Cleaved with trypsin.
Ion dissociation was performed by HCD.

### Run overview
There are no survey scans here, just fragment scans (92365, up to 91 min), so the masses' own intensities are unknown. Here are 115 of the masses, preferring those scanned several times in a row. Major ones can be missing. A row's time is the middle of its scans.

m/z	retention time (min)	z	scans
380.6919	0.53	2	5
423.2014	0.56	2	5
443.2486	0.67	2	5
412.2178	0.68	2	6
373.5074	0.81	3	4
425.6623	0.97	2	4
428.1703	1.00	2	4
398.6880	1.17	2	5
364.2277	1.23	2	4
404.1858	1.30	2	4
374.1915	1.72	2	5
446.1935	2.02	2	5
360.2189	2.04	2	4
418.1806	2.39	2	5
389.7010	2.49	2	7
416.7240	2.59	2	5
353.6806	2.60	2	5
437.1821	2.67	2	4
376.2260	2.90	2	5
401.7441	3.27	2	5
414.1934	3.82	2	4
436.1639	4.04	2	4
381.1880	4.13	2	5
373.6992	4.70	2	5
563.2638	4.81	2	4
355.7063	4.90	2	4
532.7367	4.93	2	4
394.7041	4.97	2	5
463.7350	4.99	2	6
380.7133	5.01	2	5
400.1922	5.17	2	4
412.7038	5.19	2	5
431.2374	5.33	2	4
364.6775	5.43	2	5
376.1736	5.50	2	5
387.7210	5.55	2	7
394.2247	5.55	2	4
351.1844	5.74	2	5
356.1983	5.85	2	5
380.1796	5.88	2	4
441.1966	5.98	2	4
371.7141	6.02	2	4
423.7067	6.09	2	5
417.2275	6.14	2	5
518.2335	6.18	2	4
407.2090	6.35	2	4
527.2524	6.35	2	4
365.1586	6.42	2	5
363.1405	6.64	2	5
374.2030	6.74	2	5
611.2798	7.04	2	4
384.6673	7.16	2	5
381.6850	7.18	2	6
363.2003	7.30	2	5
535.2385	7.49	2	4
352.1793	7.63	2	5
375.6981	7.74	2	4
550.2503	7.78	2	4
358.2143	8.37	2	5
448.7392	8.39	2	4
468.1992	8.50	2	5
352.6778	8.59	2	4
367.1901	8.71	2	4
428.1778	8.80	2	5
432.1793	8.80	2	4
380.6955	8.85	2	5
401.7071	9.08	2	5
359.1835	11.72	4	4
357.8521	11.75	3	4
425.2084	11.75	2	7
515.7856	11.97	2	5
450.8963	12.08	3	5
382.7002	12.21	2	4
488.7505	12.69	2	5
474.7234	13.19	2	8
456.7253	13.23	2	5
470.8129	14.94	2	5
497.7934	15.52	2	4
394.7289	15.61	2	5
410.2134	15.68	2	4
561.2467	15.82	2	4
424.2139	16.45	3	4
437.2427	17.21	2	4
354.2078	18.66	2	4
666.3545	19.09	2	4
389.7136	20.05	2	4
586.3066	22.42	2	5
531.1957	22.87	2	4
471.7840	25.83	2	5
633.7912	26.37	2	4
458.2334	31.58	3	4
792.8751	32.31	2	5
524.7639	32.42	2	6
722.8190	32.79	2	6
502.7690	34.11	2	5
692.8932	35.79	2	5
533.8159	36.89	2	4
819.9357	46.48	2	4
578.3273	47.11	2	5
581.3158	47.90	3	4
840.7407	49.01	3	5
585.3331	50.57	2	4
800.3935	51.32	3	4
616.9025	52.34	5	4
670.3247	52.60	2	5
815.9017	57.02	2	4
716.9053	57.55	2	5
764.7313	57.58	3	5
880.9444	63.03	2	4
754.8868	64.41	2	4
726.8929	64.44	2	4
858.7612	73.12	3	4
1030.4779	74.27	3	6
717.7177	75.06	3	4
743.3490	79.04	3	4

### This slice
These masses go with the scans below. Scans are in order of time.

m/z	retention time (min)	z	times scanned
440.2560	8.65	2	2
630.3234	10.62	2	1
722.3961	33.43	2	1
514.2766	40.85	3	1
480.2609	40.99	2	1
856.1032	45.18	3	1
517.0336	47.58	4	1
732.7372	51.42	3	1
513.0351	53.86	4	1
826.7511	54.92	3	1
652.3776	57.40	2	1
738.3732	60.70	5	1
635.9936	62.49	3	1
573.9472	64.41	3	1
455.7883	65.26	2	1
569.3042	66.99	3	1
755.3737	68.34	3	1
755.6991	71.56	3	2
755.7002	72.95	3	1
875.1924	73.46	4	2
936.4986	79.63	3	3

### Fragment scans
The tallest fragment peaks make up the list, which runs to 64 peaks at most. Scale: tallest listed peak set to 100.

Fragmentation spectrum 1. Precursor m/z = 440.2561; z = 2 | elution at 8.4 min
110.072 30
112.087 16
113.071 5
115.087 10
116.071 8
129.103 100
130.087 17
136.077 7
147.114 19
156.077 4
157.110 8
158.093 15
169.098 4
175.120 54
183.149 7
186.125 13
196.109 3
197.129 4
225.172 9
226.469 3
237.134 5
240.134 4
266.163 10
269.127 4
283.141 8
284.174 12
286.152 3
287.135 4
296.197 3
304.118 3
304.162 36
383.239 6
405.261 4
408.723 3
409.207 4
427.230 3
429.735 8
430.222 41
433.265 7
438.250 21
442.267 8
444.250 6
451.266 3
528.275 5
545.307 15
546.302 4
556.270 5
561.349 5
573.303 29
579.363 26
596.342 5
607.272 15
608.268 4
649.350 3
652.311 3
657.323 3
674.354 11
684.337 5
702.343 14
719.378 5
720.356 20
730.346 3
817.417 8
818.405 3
Explained peaks:
110.072 → imm(H)
129.103 → y1-H2O
130.087 → y1-NH3
147.114 → y1
240.134 → b5-H2O++
266.163 → y2-H2O
283.141 → b3-H2O
284.174 → y2
383.239 → y3
579.363 → y5
596.342 → b6
What it could be: {"DGKPVVHK": "fairly high"}

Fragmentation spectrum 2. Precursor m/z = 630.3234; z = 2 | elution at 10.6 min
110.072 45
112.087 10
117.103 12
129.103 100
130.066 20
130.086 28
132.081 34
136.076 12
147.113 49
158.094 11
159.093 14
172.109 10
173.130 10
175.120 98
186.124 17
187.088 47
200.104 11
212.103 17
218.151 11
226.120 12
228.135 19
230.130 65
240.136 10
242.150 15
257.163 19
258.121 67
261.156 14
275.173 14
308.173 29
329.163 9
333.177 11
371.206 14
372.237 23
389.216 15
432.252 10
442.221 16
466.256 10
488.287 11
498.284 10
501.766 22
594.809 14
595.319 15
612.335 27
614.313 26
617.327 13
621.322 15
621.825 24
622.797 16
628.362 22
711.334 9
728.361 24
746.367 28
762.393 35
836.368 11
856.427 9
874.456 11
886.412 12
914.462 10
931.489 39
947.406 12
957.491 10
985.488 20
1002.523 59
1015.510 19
Explained peaks:
129.103 → y1-H2O
130.086 → y1-NH3
147.113 → y1
159.093 → imm(W)
230.130 → a2
257.163 → y2-H2O
258.121 → b2
275.173 → y2
329.163 → b3
488.287 → y4
501.766 → y9++
594.809 → y10++
617.327 → y5
621.322 → precursor-H2O++
728.361 → y6-H2O
746.367 → y6
874.456 → y7
886.412 → b8
914.462 → y8-NH3
931.489 → y8
985.488 → b9
1002.523 → y9
What it could be: {"AWAGKEENVQK": "high"}

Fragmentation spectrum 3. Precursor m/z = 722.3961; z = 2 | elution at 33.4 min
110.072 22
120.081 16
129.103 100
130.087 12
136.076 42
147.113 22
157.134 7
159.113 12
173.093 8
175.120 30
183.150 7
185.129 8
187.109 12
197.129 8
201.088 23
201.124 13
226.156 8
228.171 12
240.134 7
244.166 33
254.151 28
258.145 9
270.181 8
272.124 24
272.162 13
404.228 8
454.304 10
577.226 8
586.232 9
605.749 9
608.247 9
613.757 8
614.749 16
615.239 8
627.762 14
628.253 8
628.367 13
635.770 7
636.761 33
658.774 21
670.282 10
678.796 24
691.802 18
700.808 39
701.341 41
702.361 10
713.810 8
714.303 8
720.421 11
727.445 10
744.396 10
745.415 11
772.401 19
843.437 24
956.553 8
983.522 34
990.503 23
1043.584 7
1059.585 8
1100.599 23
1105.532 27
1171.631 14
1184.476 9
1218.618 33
Explained peaks:
129.103 → y1-H2O
130.087 → y1-NH3
147.113 → y1
226.156 → y2-H2O
244.166 → y2
254.151 → b3-H2O
272.162 → b3
454.304 → y4
628.367 → y6
727.445 → y7
956.553 → y9
1043.584 → y10
1100.599 → y11
1171.631 → y12
What it could be: {"ASLAGSTQVSSPLPK at M+1": "fairly high"}

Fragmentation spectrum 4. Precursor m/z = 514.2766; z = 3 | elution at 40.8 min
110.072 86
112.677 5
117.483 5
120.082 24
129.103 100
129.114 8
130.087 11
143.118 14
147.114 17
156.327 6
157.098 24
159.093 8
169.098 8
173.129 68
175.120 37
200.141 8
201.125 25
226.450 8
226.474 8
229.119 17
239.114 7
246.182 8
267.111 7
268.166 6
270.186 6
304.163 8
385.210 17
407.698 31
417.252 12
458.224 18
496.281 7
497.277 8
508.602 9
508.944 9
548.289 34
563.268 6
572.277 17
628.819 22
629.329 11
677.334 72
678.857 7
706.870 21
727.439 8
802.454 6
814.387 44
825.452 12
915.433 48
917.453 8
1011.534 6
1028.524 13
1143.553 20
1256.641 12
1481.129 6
Explained peaks:
110.072 → imm(H)
129.103 → int(GV-CO)
129.114 → imm(R)
157.098 → int(GV)
169.098 → b2-NH3
175.120 → y1
201.125 → int(LD-CO)
229.119 → int(LD)
239.114 → int(TH)
267.111 → int(HE)
268.166 → b3-NH3
304.163 → y2
385.210 → int(GVLD)
407.698 → y6++
417.252 → y3
458.224 → y7++
496.281 → b5-NH3
497.277 → b9++
508.602 → precursor-NH3+++
548.289 → y4
563.268 → y9-H2O++
572.277 → y9++
628.819 → y10++
677.334 → y5
706.870 → y12++
727.439 → b7
814.387 → y6
915.433 → y7
1028.524 → y8
1143.553 → y9
1256.641 → y10
What it could be: {"KGVLDITHEMLER": "high"}

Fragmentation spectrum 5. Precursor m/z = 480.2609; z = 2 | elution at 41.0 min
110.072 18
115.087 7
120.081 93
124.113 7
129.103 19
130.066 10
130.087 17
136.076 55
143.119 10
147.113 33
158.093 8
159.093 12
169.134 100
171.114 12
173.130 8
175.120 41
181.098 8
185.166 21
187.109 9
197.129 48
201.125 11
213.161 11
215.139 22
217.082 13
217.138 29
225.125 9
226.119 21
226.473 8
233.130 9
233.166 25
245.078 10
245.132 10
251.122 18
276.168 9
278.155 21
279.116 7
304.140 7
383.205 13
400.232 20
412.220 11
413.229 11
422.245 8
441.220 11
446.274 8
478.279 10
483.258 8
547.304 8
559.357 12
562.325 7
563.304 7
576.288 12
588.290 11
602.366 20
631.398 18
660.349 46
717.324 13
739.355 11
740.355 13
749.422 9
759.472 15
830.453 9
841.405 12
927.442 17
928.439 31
Explained peaks: nothing assigned
What it could be: unassigned

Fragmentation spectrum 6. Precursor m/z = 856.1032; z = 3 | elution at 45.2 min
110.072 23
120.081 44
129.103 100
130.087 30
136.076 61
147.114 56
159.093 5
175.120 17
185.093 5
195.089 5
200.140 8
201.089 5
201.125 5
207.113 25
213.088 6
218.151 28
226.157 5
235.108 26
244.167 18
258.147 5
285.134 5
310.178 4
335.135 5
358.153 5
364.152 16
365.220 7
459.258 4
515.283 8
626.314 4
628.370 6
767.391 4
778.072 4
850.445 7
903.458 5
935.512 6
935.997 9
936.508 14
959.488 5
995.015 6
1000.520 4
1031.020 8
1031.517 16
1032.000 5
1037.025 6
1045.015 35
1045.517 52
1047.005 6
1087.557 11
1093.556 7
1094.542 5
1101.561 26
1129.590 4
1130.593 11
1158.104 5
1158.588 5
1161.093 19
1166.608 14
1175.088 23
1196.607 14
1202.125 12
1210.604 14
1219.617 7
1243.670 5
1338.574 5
Explained peaks:
120.081 → imm(F)
129.103 → y1-H2O
130.087 → y1-NH3
136.076 → imm(Y)
147.114 → y1
200.140 → y2-H2O
201.089 → int(AE)
201.125 → y2-NH3
207.113 → a2
218.151 → y2
235.108 → b2
364.152 → b3
365.220 → y3
767.391 → b13++
778.072 → y20+++
850.445 → y14-H2O++
959.488 → y16++
995.015 → y17++
1037.025 → y18-NH3++
1045.015 → b18++
1045.517 → b18++ M+1
1093.556 → y19-NH3++
1101.561 → b19++
1158.104 → y20-NH3++
1166.608 → y20++
1175.088 → b20++
1202.125 → y21++
1210.604 → b21++
What it could be: {"YAELTAAEQRPFRPEEAELFAK": "high"}

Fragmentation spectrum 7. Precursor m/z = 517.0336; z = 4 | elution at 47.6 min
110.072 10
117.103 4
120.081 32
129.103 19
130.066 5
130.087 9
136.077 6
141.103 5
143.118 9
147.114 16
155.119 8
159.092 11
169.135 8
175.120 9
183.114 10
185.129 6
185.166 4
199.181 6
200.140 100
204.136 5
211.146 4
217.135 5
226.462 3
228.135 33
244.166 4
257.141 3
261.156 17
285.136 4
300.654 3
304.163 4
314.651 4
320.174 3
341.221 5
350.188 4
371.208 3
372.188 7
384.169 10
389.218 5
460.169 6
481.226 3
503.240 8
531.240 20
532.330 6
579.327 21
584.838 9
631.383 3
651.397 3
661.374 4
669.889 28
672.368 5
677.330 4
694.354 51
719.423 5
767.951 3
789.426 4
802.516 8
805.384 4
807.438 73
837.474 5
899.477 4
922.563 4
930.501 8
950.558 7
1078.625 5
Explained peaks:
110.072 → imm(H)
120.081 → imm(F)
129.103 → y1-H2O
130.087 → y1-NH3
147.114 → y1
159.092 → imm(W)
183.114 → b2-CH4SO
204.136 → y2
261.156 → y3
314.651 → b5++
320.174 → b3-CH4SO
371.208 → y4-H2O
372.188 → y4-NH3
384.169 → b3
389.218 → y4
531.240 → b4
584.838 → y10++
661.374 → y12-NH3++
669.889 → y12++
719.423 → y13++
767.951 → y14++
899.477 → y8
What it could be: {"VM(ox)HFPVGILRPNWLQGGK": "high"}

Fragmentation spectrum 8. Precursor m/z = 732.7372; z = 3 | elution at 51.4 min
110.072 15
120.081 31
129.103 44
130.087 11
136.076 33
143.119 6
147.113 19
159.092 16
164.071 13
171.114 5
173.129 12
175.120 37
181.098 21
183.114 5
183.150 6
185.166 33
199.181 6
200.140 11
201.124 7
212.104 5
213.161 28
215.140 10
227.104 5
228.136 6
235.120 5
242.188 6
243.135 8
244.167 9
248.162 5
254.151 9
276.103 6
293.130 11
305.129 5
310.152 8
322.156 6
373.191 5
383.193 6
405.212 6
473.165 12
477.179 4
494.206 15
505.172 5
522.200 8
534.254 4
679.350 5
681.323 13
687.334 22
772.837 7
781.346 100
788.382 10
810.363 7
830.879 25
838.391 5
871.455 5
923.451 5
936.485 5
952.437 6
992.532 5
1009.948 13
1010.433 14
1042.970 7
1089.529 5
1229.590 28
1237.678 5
Explained peaks:
129.103 → y1-H2O
130.087 → y1-NH3
147.113 → y1
185.166 → a2
213.161 → b2
244.167 → y2
679.350 → y13++
687.334 → y7
788.382 → y8
992.532 → y19++
1229.590 → y12
What it could be: {"VLLEGTLLKPNMVTPGSDSPK": "fairly high"}

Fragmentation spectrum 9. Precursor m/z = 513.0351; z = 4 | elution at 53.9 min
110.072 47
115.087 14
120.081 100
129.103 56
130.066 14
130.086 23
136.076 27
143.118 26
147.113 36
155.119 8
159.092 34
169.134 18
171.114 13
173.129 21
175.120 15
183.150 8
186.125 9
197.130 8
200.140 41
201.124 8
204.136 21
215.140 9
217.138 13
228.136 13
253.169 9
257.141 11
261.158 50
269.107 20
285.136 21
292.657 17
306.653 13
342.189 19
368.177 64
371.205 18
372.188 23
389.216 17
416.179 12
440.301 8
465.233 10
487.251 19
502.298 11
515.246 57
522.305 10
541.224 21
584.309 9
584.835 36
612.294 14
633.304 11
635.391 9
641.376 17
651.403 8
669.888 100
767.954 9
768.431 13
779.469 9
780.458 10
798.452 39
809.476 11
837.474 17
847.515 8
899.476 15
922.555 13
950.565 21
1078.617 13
Compared with scan 7, this peptide measures about 15.99 Da lighter. Recurring here: scan 7's y1, y2, y3, y4, y8, y10++, y12++ and y14++. Shifted by that mass, divided by the ion's charge: scan 7's b3 to 368.177, b4 to 515.246, b5++ to 306.653.
Explained peaks:
110.072 → imm(H)
120.081 → imm(F)
129.103 → y1-H2O
130.086 → y1-NH3
143.118 → int(GI-CO)
147.113 → y1
159.092 → imm(W)
169.134 → int(PV-CO)
171.114 → int(GI)
186.125 → y2-H2O
197.130 → int(PV)
204.136 → y2
257.141 → int(HF-CO)
261.158 → y3
269.107 → int(MH)
285.136 → int(HF)
306.653 → b5++
368.177 → b3
371.205 → y4-H2O
372.188 → y4-NH3
389.216 → y4
416.179 → int(MHF)
440.301 → int(GILR)
487.251 → a4
502.298 → y5
515.246 → b4
584.835 → y10++
612.294 → b5
641.376 → y11++
669.888 → y12++
767.954 → y14++
899.476 → y8
What it could be: {"VMHFPVGILRPNWLQGGK": "high"}

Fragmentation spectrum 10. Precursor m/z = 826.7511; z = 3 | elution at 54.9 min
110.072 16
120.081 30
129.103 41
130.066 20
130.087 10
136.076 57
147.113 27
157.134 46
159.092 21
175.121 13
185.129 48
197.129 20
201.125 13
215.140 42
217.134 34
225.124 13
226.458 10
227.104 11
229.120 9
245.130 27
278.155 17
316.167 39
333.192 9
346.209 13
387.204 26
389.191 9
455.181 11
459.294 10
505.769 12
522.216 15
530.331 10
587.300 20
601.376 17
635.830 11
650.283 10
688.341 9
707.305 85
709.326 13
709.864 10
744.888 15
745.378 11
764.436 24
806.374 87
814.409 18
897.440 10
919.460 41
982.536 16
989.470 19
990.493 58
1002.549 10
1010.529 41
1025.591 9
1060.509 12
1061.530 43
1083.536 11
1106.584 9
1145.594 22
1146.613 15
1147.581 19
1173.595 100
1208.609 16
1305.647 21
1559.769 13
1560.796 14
Explained peaks:
120.081 → imm(F)
129.103 → y1-H2O
130.087 → y1-NH3
136.076 → imm(Y)
147.113 → y1
157.134 → a2
185.129 → b2
197.129 → int(PV)
217.134 → int(PF-CO)
245.130 → int(PF)
278.155 → y2
316.167 → int(PFA)
387.204 → int(PFAA)
389.191 → y3-H2O
505.769 → b9++
522.216 → y4
587.300 → b10++
635.830 → b11++
650.283 → y5
707.305 → y6
744.888 → b13++
806.374 → y7
814.409 → b7
919.460 → y8
982.536 → a9
990.493 → y9
1010.529 → b9
1061.530 → y10
1145.594 → a10
1173.595 → b10
1208.609 → y11
1305.647 → y12
1559.769 → b14
What it could be: {"LAEESQRPVYPFAAIVGQDEMK": "high"}

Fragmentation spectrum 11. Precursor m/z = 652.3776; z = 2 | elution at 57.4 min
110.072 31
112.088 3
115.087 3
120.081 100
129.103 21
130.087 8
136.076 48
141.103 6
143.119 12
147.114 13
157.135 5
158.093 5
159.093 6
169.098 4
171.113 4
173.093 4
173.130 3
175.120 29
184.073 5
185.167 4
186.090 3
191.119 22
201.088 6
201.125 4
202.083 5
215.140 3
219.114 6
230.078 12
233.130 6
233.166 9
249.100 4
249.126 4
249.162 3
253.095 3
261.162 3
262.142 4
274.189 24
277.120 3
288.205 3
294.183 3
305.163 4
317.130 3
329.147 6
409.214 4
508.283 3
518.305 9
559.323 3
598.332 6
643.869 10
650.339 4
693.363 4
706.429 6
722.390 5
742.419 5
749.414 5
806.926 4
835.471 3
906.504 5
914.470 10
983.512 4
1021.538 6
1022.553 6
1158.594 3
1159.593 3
Explained peaks: nothing assigned
What it could be: no confident match

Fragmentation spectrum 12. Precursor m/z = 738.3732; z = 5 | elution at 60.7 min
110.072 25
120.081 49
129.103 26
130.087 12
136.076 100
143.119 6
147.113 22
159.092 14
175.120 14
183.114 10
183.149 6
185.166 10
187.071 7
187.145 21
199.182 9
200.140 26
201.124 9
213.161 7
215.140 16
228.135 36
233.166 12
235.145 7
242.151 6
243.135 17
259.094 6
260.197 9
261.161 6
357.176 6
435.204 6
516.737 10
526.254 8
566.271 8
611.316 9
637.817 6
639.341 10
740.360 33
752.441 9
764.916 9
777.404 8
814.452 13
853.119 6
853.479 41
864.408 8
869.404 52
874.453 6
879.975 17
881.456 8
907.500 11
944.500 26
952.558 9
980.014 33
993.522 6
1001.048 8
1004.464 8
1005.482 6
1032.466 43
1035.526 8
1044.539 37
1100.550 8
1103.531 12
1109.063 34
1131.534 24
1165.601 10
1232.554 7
Explained peaks:
110.072 → imm(H)
136.076 → imm(Y)
175.120 → y1
183.114 → int(VT-H2O)
185.166 → int(VL-CO)
187.071 → int(GE)
187.145 → int(TI-CO)
200.140 → int(LN-CO)
201.124 → int(VT)
213.161 → int(VL)
215.140 → int(TI)
228.135 → int(LN)
243.135 → int(LE)
259.094 → int(EE)
357.176 → int(NLE)
435.204 → b7++
516.737 → b8++
566.271 → b9++
611.316 → b5
639.341 → y5
740.360 → b6
752.441 → y6
764.916 → y13++
777.404 → y20+++
814.452 → y14++
853.119 → y22+++
853.479 → y7
869.404 → b7
879.975 → y15++
944.500 → y16++
952.558 → y8
980.014 → y17++
1032.466 → b8
1035.526 → y18-H2O++
1044.539 → y18++
1100.550 → y19-NH3++
1109.063 → y19++
1131.534 → b9
1165.601 → y20++
What it could be: {"ERIPDEEYVLNLEEAEMVRPGEHVTILTYSR": "high"}

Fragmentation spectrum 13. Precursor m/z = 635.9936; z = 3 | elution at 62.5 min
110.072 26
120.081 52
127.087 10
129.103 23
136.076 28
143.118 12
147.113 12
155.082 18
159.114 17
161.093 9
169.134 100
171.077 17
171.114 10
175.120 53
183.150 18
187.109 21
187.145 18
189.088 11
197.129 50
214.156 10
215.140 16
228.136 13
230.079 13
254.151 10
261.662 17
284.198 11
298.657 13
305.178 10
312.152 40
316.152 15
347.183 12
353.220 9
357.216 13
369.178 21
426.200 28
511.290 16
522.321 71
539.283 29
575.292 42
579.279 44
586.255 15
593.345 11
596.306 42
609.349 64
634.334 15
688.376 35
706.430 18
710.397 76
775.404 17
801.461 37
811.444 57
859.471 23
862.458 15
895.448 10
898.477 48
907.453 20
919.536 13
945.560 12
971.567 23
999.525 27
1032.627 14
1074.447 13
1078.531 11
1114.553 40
Explained peaks:
110.072 → imm(H)
127.087 → int(GP-CO)
143.118 → int(LG-CO)
155.082 → int(GP)
161.093 → int(TS-CO)
169.134 → a2
171.077 → int(TS-H2O)
171.114 → int(LG)
175.120 → y1
189.088 → int(TS)
197.129 → b2
228.136 → int(NL)
230.079 → int(DN)
254.151 → int(GPV)
261.662 → y4++
305.178 → y5++
316.152 → int(VDT)
369.178 → int(GPVD)
426.200 → b4
511.290 → a5
522.321 → y4
539.283 → b5
579.279 → b6-NH3
596.306 → b6
609.349 → y5
710.397 → y6
775.404 → b8-NH3
811.444 → y7
898.477 → y8
907.453 → b9
999.525 → y9
1114.553 → y10
What it could be: {"PVDNLGPVDTSTTSPIHR": "high"}

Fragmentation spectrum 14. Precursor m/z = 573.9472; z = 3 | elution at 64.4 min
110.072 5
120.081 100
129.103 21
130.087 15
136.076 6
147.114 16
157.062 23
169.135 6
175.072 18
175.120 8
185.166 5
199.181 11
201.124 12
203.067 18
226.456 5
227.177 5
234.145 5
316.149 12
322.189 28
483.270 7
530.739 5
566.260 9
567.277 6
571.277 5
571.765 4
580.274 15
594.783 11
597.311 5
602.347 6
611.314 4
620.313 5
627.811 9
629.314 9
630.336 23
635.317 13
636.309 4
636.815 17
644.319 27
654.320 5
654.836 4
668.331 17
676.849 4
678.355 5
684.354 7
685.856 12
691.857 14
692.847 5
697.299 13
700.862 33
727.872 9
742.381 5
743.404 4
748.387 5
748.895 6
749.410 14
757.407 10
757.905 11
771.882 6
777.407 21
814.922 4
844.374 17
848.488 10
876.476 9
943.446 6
Explained peaks:
120.081 → imm(F)
175.120 → y1
322.189 → y2
483.270 → b5
566.260 → y4
602.347 → a6
630.336 → b6
697.299 → y5
749.410 → a7
777.407 → b7
844.374 → y6
848.488 → a8
876.476 → b8
943.446 → y7
What it could be: {"RPASAFFVFMEDFR": "high"}

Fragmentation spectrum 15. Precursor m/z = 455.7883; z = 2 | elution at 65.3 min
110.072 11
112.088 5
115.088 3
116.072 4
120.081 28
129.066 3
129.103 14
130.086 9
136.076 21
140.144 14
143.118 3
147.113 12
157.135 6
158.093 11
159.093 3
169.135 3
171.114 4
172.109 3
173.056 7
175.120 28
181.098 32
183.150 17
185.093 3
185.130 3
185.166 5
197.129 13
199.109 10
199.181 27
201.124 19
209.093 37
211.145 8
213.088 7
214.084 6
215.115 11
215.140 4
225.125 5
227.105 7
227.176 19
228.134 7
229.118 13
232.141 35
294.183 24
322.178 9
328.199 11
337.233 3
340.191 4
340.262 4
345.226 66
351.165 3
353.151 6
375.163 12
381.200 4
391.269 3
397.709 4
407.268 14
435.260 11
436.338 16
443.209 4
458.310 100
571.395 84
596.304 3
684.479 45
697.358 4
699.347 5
Explained peaks:
112.088 → imm(R-NH3)
143.118 → int(LG-CO)
158.093 → y1-NH3
171.114 → int(LG)
175.120 → y1
183.150 → int(PI-CO)
199.109 → a2
199.181 → int(IL-CO)
209.093 → b2-H2O
211.145 → int(PI)
215.115 → y2-NH3
227.105 → b2
227.176 → int(IL)
232.141 → y2
322.178 → b3-H2O
328.199 → y3-NH3
340.191 → b3
340.262 → int(ILL)
345.226 → y3
391.269 → y7++
435.260 → b4-H2O
458.310 → y4
571.395 → y5
684.479 → y6
What it could be: {"EPILLLGR": "high"}

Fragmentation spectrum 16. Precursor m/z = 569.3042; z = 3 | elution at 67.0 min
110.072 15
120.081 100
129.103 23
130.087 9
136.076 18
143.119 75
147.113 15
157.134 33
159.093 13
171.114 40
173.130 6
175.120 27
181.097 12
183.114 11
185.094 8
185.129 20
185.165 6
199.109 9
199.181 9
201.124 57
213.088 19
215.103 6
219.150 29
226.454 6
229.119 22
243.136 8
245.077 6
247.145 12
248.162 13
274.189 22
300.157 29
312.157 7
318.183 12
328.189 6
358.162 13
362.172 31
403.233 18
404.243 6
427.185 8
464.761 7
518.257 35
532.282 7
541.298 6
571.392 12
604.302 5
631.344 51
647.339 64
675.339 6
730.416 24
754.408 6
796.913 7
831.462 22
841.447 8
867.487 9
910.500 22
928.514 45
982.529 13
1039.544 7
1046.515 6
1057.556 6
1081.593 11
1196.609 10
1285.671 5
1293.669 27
Explained peaks: nothing assigned
What it could be: no reliable match

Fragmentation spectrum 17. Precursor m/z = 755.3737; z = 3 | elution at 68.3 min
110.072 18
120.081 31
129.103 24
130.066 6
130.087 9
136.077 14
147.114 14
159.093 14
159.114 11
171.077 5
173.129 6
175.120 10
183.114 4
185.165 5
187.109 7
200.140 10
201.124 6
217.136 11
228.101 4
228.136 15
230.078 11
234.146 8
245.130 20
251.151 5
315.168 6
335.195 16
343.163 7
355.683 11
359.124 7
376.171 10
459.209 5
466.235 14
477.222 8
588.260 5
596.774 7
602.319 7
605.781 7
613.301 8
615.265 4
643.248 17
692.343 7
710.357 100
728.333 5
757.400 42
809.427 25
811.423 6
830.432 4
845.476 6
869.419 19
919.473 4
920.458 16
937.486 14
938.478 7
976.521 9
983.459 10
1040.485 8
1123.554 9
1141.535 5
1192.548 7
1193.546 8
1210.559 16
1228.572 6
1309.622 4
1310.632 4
Explained peaks:
110.072 → imm(H)
120.081 → imm(F)
129.103 → y1-H2O
130.087 → y1-NH3
147.114 → y1
159.093 → y3-H2O++
159.114 → int(SV-CO)
187.109 → int(SV)
200.140 → int(LN-CO)
217.136 → int(PF-CO)
228.136 → int(LN)
230.078 → b2
234.146 → y2
245.130 → int(PF)
251.151 → int(HL)
315.168 → int(SVQ)
335.195 → y3
355.683 → y6++
359.124 → b3
376.171 → int(PFM)
466.235 → y4
477.222 → int(PFMT)
605.781 → b11-H2O++
613.301 → y5
643.248 → b5
692.343 → y6-H2O
710.357 → y6
809.427 → y7
869.419 → b7
919.473 → y8-H2O
920.458 → y8-NH3
937.486 → y8
983.459 → b8
1040.485 → b9
1141.535 → b10
1210.559 → b11-H2O
1228.572 → b11
1309.622 → b12-H2O
1310.632 → b12-H2O M+1
What it could be: {"DNEFHLLNGTSVQVPFMTSK": "high"}

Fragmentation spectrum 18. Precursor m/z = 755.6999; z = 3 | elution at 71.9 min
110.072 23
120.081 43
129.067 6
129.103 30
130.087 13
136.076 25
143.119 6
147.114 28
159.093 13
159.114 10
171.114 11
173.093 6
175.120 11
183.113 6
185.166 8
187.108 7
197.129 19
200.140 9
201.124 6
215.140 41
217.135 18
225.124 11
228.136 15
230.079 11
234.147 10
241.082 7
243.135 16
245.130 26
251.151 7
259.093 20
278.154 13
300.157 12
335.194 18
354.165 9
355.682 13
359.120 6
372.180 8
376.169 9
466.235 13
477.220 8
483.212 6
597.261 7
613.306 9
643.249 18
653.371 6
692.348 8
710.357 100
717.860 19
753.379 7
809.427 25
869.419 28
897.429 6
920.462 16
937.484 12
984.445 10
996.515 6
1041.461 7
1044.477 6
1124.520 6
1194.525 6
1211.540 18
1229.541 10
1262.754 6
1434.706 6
Relative to scan 17, the neutral mass is about 0.98 Da heavier. Shared peaks include that scan's y2, y3, y4, y5, y6, y6++, y7 and y8. Shifted by that mass: that scan's b8 to 984.445, b9 to 1041.461, b11 to 1229.541.
Explained peaks:
110.072 → imm(H)
120.081 → imm(F)
129.103 → y1-H2O
130.087 → y1-NH3
147.114 → y1
159.093 → y3-H2O++
159.114 → int(SV-CO)
187.108 → int(SV)
197.129 → int(VP)
200.140 → int(VQ-CO)
217.135 → int(PF-CO)
228.136 → int(VQ)
230.079 → b2
234.147 → y2
245.130 → int(PF)
251.151 → int(HL)
335.194 → y3
355.682 → y6++
359.120 → b3
376.169 → int(PFM)
466.235 → y4
477.220 → int(PFMT)
613.306 → y5
643.249 → b5
692.348 → y6-H2O
710.357 → y6
809.427 → y7
869.419 → b7
920.462 → y8-NH3
937.484 → y8
984.445 → b8
1041.461 → b9
1211.540 → b11-H2O
1229.541 → b11
What it could be: {"DNEFHLLN(deam)GTSVQVPFMTSK": "high"}

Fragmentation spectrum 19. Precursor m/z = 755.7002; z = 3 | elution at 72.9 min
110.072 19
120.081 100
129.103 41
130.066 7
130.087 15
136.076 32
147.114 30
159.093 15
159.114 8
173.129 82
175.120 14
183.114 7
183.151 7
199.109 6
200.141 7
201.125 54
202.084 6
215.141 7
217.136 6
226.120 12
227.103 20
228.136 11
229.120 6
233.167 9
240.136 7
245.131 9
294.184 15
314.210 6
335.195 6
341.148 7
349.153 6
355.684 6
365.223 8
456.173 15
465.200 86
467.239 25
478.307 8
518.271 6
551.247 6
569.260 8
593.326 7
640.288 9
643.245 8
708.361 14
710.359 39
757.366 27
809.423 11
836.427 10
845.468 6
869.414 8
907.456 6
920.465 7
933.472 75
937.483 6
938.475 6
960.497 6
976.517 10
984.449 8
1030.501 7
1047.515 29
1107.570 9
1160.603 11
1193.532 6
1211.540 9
The same precursor as scan 18. Shared peaks include that scan's b7, b8, y1, y3, y6, y6++, y7 and y8.
Explained peaks:
110.072 → imm(H)
120.081 → imm(F)
129.103 → y1-H2O
130.087 → y1-NH3
147.114 → y1
159.093 → y3-H2O++
202.084 → a2
335.195 → y3
355.684 → y6++
643.245 → b5
710.359 → y6
809.423 → y7
869.414 → b7
920.465 → y8-NH3
937.483 → y8
984.449 → b8
1211.540 → b11-H2O
What it could be: {"DNEFHLLN(deam)GTSVQVPFMTSK": "fairly high"}

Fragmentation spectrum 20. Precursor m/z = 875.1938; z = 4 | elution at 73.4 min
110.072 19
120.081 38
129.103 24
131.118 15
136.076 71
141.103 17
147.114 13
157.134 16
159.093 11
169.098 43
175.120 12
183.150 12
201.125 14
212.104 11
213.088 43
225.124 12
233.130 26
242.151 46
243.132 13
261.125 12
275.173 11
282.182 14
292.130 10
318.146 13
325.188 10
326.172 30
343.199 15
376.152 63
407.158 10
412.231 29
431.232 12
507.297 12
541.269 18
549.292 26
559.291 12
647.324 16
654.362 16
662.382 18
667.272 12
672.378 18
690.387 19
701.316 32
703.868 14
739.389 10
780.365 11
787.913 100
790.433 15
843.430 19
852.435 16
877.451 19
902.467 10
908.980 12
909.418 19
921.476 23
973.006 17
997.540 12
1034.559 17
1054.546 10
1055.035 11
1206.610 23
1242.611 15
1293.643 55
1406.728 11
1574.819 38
Explained peaks:
110.072 → imm(H)
120.081 → imm(F)
129.103 → y1-H2O
136.076 → imm(Y)
141.103 → int(PA-CO)
147.114 → y1
169.098 → int(PA)
201.125 → int(SL)
213.088 → int(PD)
225.124 → b2-NH3
233.130 → int(PY-CO)
242.151 → b2
261.125 → int(PY)
275.173 → y2
282.182 → int(PAI)
292.130 → int(YGA)
325.188 → b3-H2O
326.172 → b3-NH3
343.199 → b3
376.152 → int(PYD)
407.158 → int(DYGA)
412.231 → y3
549.292 → y4
559.291 → b5-H2O
647.324 → y11++
662.382 → y5
667.272 → int(PYDYGA)
672.378 → b6-H2O
690.387 → b6
701.316 → int(PDLPYD)
703.868 → y12++
739.389 → y13++
787.913 → y14++
790.433 → y6
843.430 → y15-H2O++
852.435 → y15++
902.467 → b8
908.980 → y16++
921.476 → y7
973.006 → y18++
997.540 → b9-H2O
1034.559 → y8
1054.546 → y19++
1206.610 → y10
1293.643 → y11
1406.728 → y12
1574.819 → y14
What it could be: {"LQTFSLPDLPYDYGALEPAISGDIMQLHHQK": "high"}

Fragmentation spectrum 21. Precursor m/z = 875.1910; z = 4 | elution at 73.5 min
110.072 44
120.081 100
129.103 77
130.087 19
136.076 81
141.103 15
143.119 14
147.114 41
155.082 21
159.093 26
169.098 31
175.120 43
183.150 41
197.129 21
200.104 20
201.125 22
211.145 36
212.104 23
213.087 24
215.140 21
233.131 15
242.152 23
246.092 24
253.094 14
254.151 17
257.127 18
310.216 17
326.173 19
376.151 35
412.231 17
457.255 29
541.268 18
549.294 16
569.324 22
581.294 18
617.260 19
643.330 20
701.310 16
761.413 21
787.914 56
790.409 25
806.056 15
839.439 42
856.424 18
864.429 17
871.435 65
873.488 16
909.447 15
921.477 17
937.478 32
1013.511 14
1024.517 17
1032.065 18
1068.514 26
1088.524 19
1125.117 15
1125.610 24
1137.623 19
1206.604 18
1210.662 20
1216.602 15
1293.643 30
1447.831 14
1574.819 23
Same precursor as scan 20 and at about the same time. The peaks in common include scan 20's y1, y3, y4, y7, y10, y11, y14 and y14++.
Explained peaks:
110.072 → imm(H)
120.081 → imm(F)
129.103 → y1-H2O
130.087 → y1-NH3
136.076 → imm(Y)
147.114 → y1
242.152 → b2
326.173 → b3-NH3
376.151 → int(PYD)
412.231 → y3
541.268 → int(PAISGD)
549.294 → y4
787.914 → y14++
921.477 → y7
1206.604 → y10
1293.643 → y11
1574.819 → y14
What it could be: {"LQTFSLPDLPYDYGALEPAISGDIMQLHHQK": "fairly high"}

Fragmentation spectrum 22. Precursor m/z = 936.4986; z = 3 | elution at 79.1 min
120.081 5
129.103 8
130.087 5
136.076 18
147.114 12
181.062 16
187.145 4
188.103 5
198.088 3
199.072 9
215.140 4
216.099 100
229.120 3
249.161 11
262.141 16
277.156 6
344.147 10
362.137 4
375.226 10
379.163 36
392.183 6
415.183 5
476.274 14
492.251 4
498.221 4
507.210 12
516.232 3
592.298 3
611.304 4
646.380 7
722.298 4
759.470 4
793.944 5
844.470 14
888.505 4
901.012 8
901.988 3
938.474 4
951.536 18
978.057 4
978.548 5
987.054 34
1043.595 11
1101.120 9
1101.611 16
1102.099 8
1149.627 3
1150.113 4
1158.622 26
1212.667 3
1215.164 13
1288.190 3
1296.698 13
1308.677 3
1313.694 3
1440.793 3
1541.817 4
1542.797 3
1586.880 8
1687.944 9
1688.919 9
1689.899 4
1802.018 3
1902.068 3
Explained peaks:
129.103 → y1-H2O
130.087 → y1-NH3
136.076 → imm(Y)
147.114 → y1
187.145 → int(TL-CO)
188.103 → a2
198.088 → b2-H2O
199.072 → b2-NH3
215.140 → int(TL)
216.099 → b2
229.120 → int(LD)
249.161 → int(YL-CO)
262.141 → y2
277.156 → int(YL)
344.147 → int(LDD)
362.137 → b3-NH3
375.226 → y3
379.163 → b3
392.183 → int(YLD)
415.183 → int(DDIA)
492.251 → b4
507.210 → int(YLDD)
722.298 → b6
793.944 → y15++
844.470 → y16++
901.012 → y17++
951.536 → y18++
978.057 → y19-H2O++
978.548 → y19-NH3++
987.054 → y19++
1043.595 → y20++
1149.627 → y22-H2O++
1150.113 → y22-NH3++
1158.622 → y22++
1215.164 → y23++
1288.190 → y24-NH3++
1296.698 → y24++
1586.880 → y15
1687.944 → y16
1902.068 → y18
What it could be: {"SQYLDDIATLTGGTVIREEIGLSLDK": "high"}

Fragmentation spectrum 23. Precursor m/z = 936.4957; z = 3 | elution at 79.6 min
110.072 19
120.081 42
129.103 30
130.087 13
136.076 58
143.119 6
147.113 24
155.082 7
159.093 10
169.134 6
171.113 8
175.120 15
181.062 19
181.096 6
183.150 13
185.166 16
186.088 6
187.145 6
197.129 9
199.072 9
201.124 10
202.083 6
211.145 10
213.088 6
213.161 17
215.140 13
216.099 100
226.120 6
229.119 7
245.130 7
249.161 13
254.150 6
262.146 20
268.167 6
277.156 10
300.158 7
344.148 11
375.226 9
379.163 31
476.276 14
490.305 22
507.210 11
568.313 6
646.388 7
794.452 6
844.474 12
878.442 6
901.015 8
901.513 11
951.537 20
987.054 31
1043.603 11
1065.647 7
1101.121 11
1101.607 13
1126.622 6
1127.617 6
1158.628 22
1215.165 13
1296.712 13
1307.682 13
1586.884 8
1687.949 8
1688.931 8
Same precursor as scan 22. Recurring here: that scan's y16++, y17++, y18++, y19++, y20++, y22++, y23++ and y24++.
Explained peaks:
129.103 → y1-H2O
130.087 → y1-NH3
136.076 → imm(Y)
143.119 → int(IG-CO)
147.113 → y1
171.113 → int(IG)
185.166 → int(VI-CO)
187.145 → int(TL-CO)
197.129 → int(TL-H2O)
199.072 → b2-NH3
201.124 → int(TV)
213.161 → int(VI)
215.140 → int(TL)
216.099 → b2
229.119 → int(LD)
249.161 → int(YL-CO)
262.146 → y2
277.156 → int(YL)
300.158 → int(DIA)
344.148 → int(LDD)
375.226 → y3
379.163 → b3
507.210 → int(YLDD)
844.474 → y16++
901.015 → y17++
901.513 → y17++ M+1
951.537 → y18++
987.054 → y19++
1043.603 → y20++
1101.121 → y21++
1158.628 → y22++
1215.165 → y23++
1296.712 → y24++
1586.884 → y15
1687.949 → y16
What it could be: {"SQYLDDIATLTGGTVIREEIGLSLDK": "fairly high"}

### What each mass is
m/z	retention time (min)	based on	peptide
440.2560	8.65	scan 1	DGKPVVHK
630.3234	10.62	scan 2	AWAGKEENVQK
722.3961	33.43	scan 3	ASLAGSTQVSSPLPK at M+1
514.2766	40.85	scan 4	KGVLDITHEMLER
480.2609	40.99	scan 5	unassigned
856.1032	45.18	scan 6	YAELTAAEQRPFRPEEAELFAK
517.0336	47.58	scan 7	VM(ox)HFPVGILRPNWLQGGK
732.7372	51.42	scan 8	VLLEGTLLKPNMVTPGSDSPK
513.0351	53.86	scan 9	VMHFPVGILRPNWLQGGK
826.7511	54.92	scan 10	LAEESQRPVYPFAAIVGQDEMK
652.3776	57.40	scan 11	unassigned
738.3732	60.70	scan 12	ERIPDEEYVLNLEEAEMVRPGEHVTILTYSR
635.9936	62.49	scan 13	PVDNLGPVDTSTTSPIHR
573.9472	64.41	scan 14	RPASAFFVFMEDFR
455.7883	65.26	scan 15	EPILLLGR
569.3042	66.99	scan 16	unassigned
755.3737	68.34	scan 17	DNEFHLLNGTSVQVPFMTSK
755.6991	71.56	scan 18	DNEFHLLN(deam)GTSVQVPFMTSK
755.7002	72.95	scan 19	DNEFHLLN(deam)GTSVQVPFMTSK
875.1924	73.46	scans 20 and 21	LQTFSLPDLPYDYGALEPAISGDIMQLHHQK
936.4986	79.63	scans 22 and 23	SQYLDDIATLTGGTVIREEIGLSLDK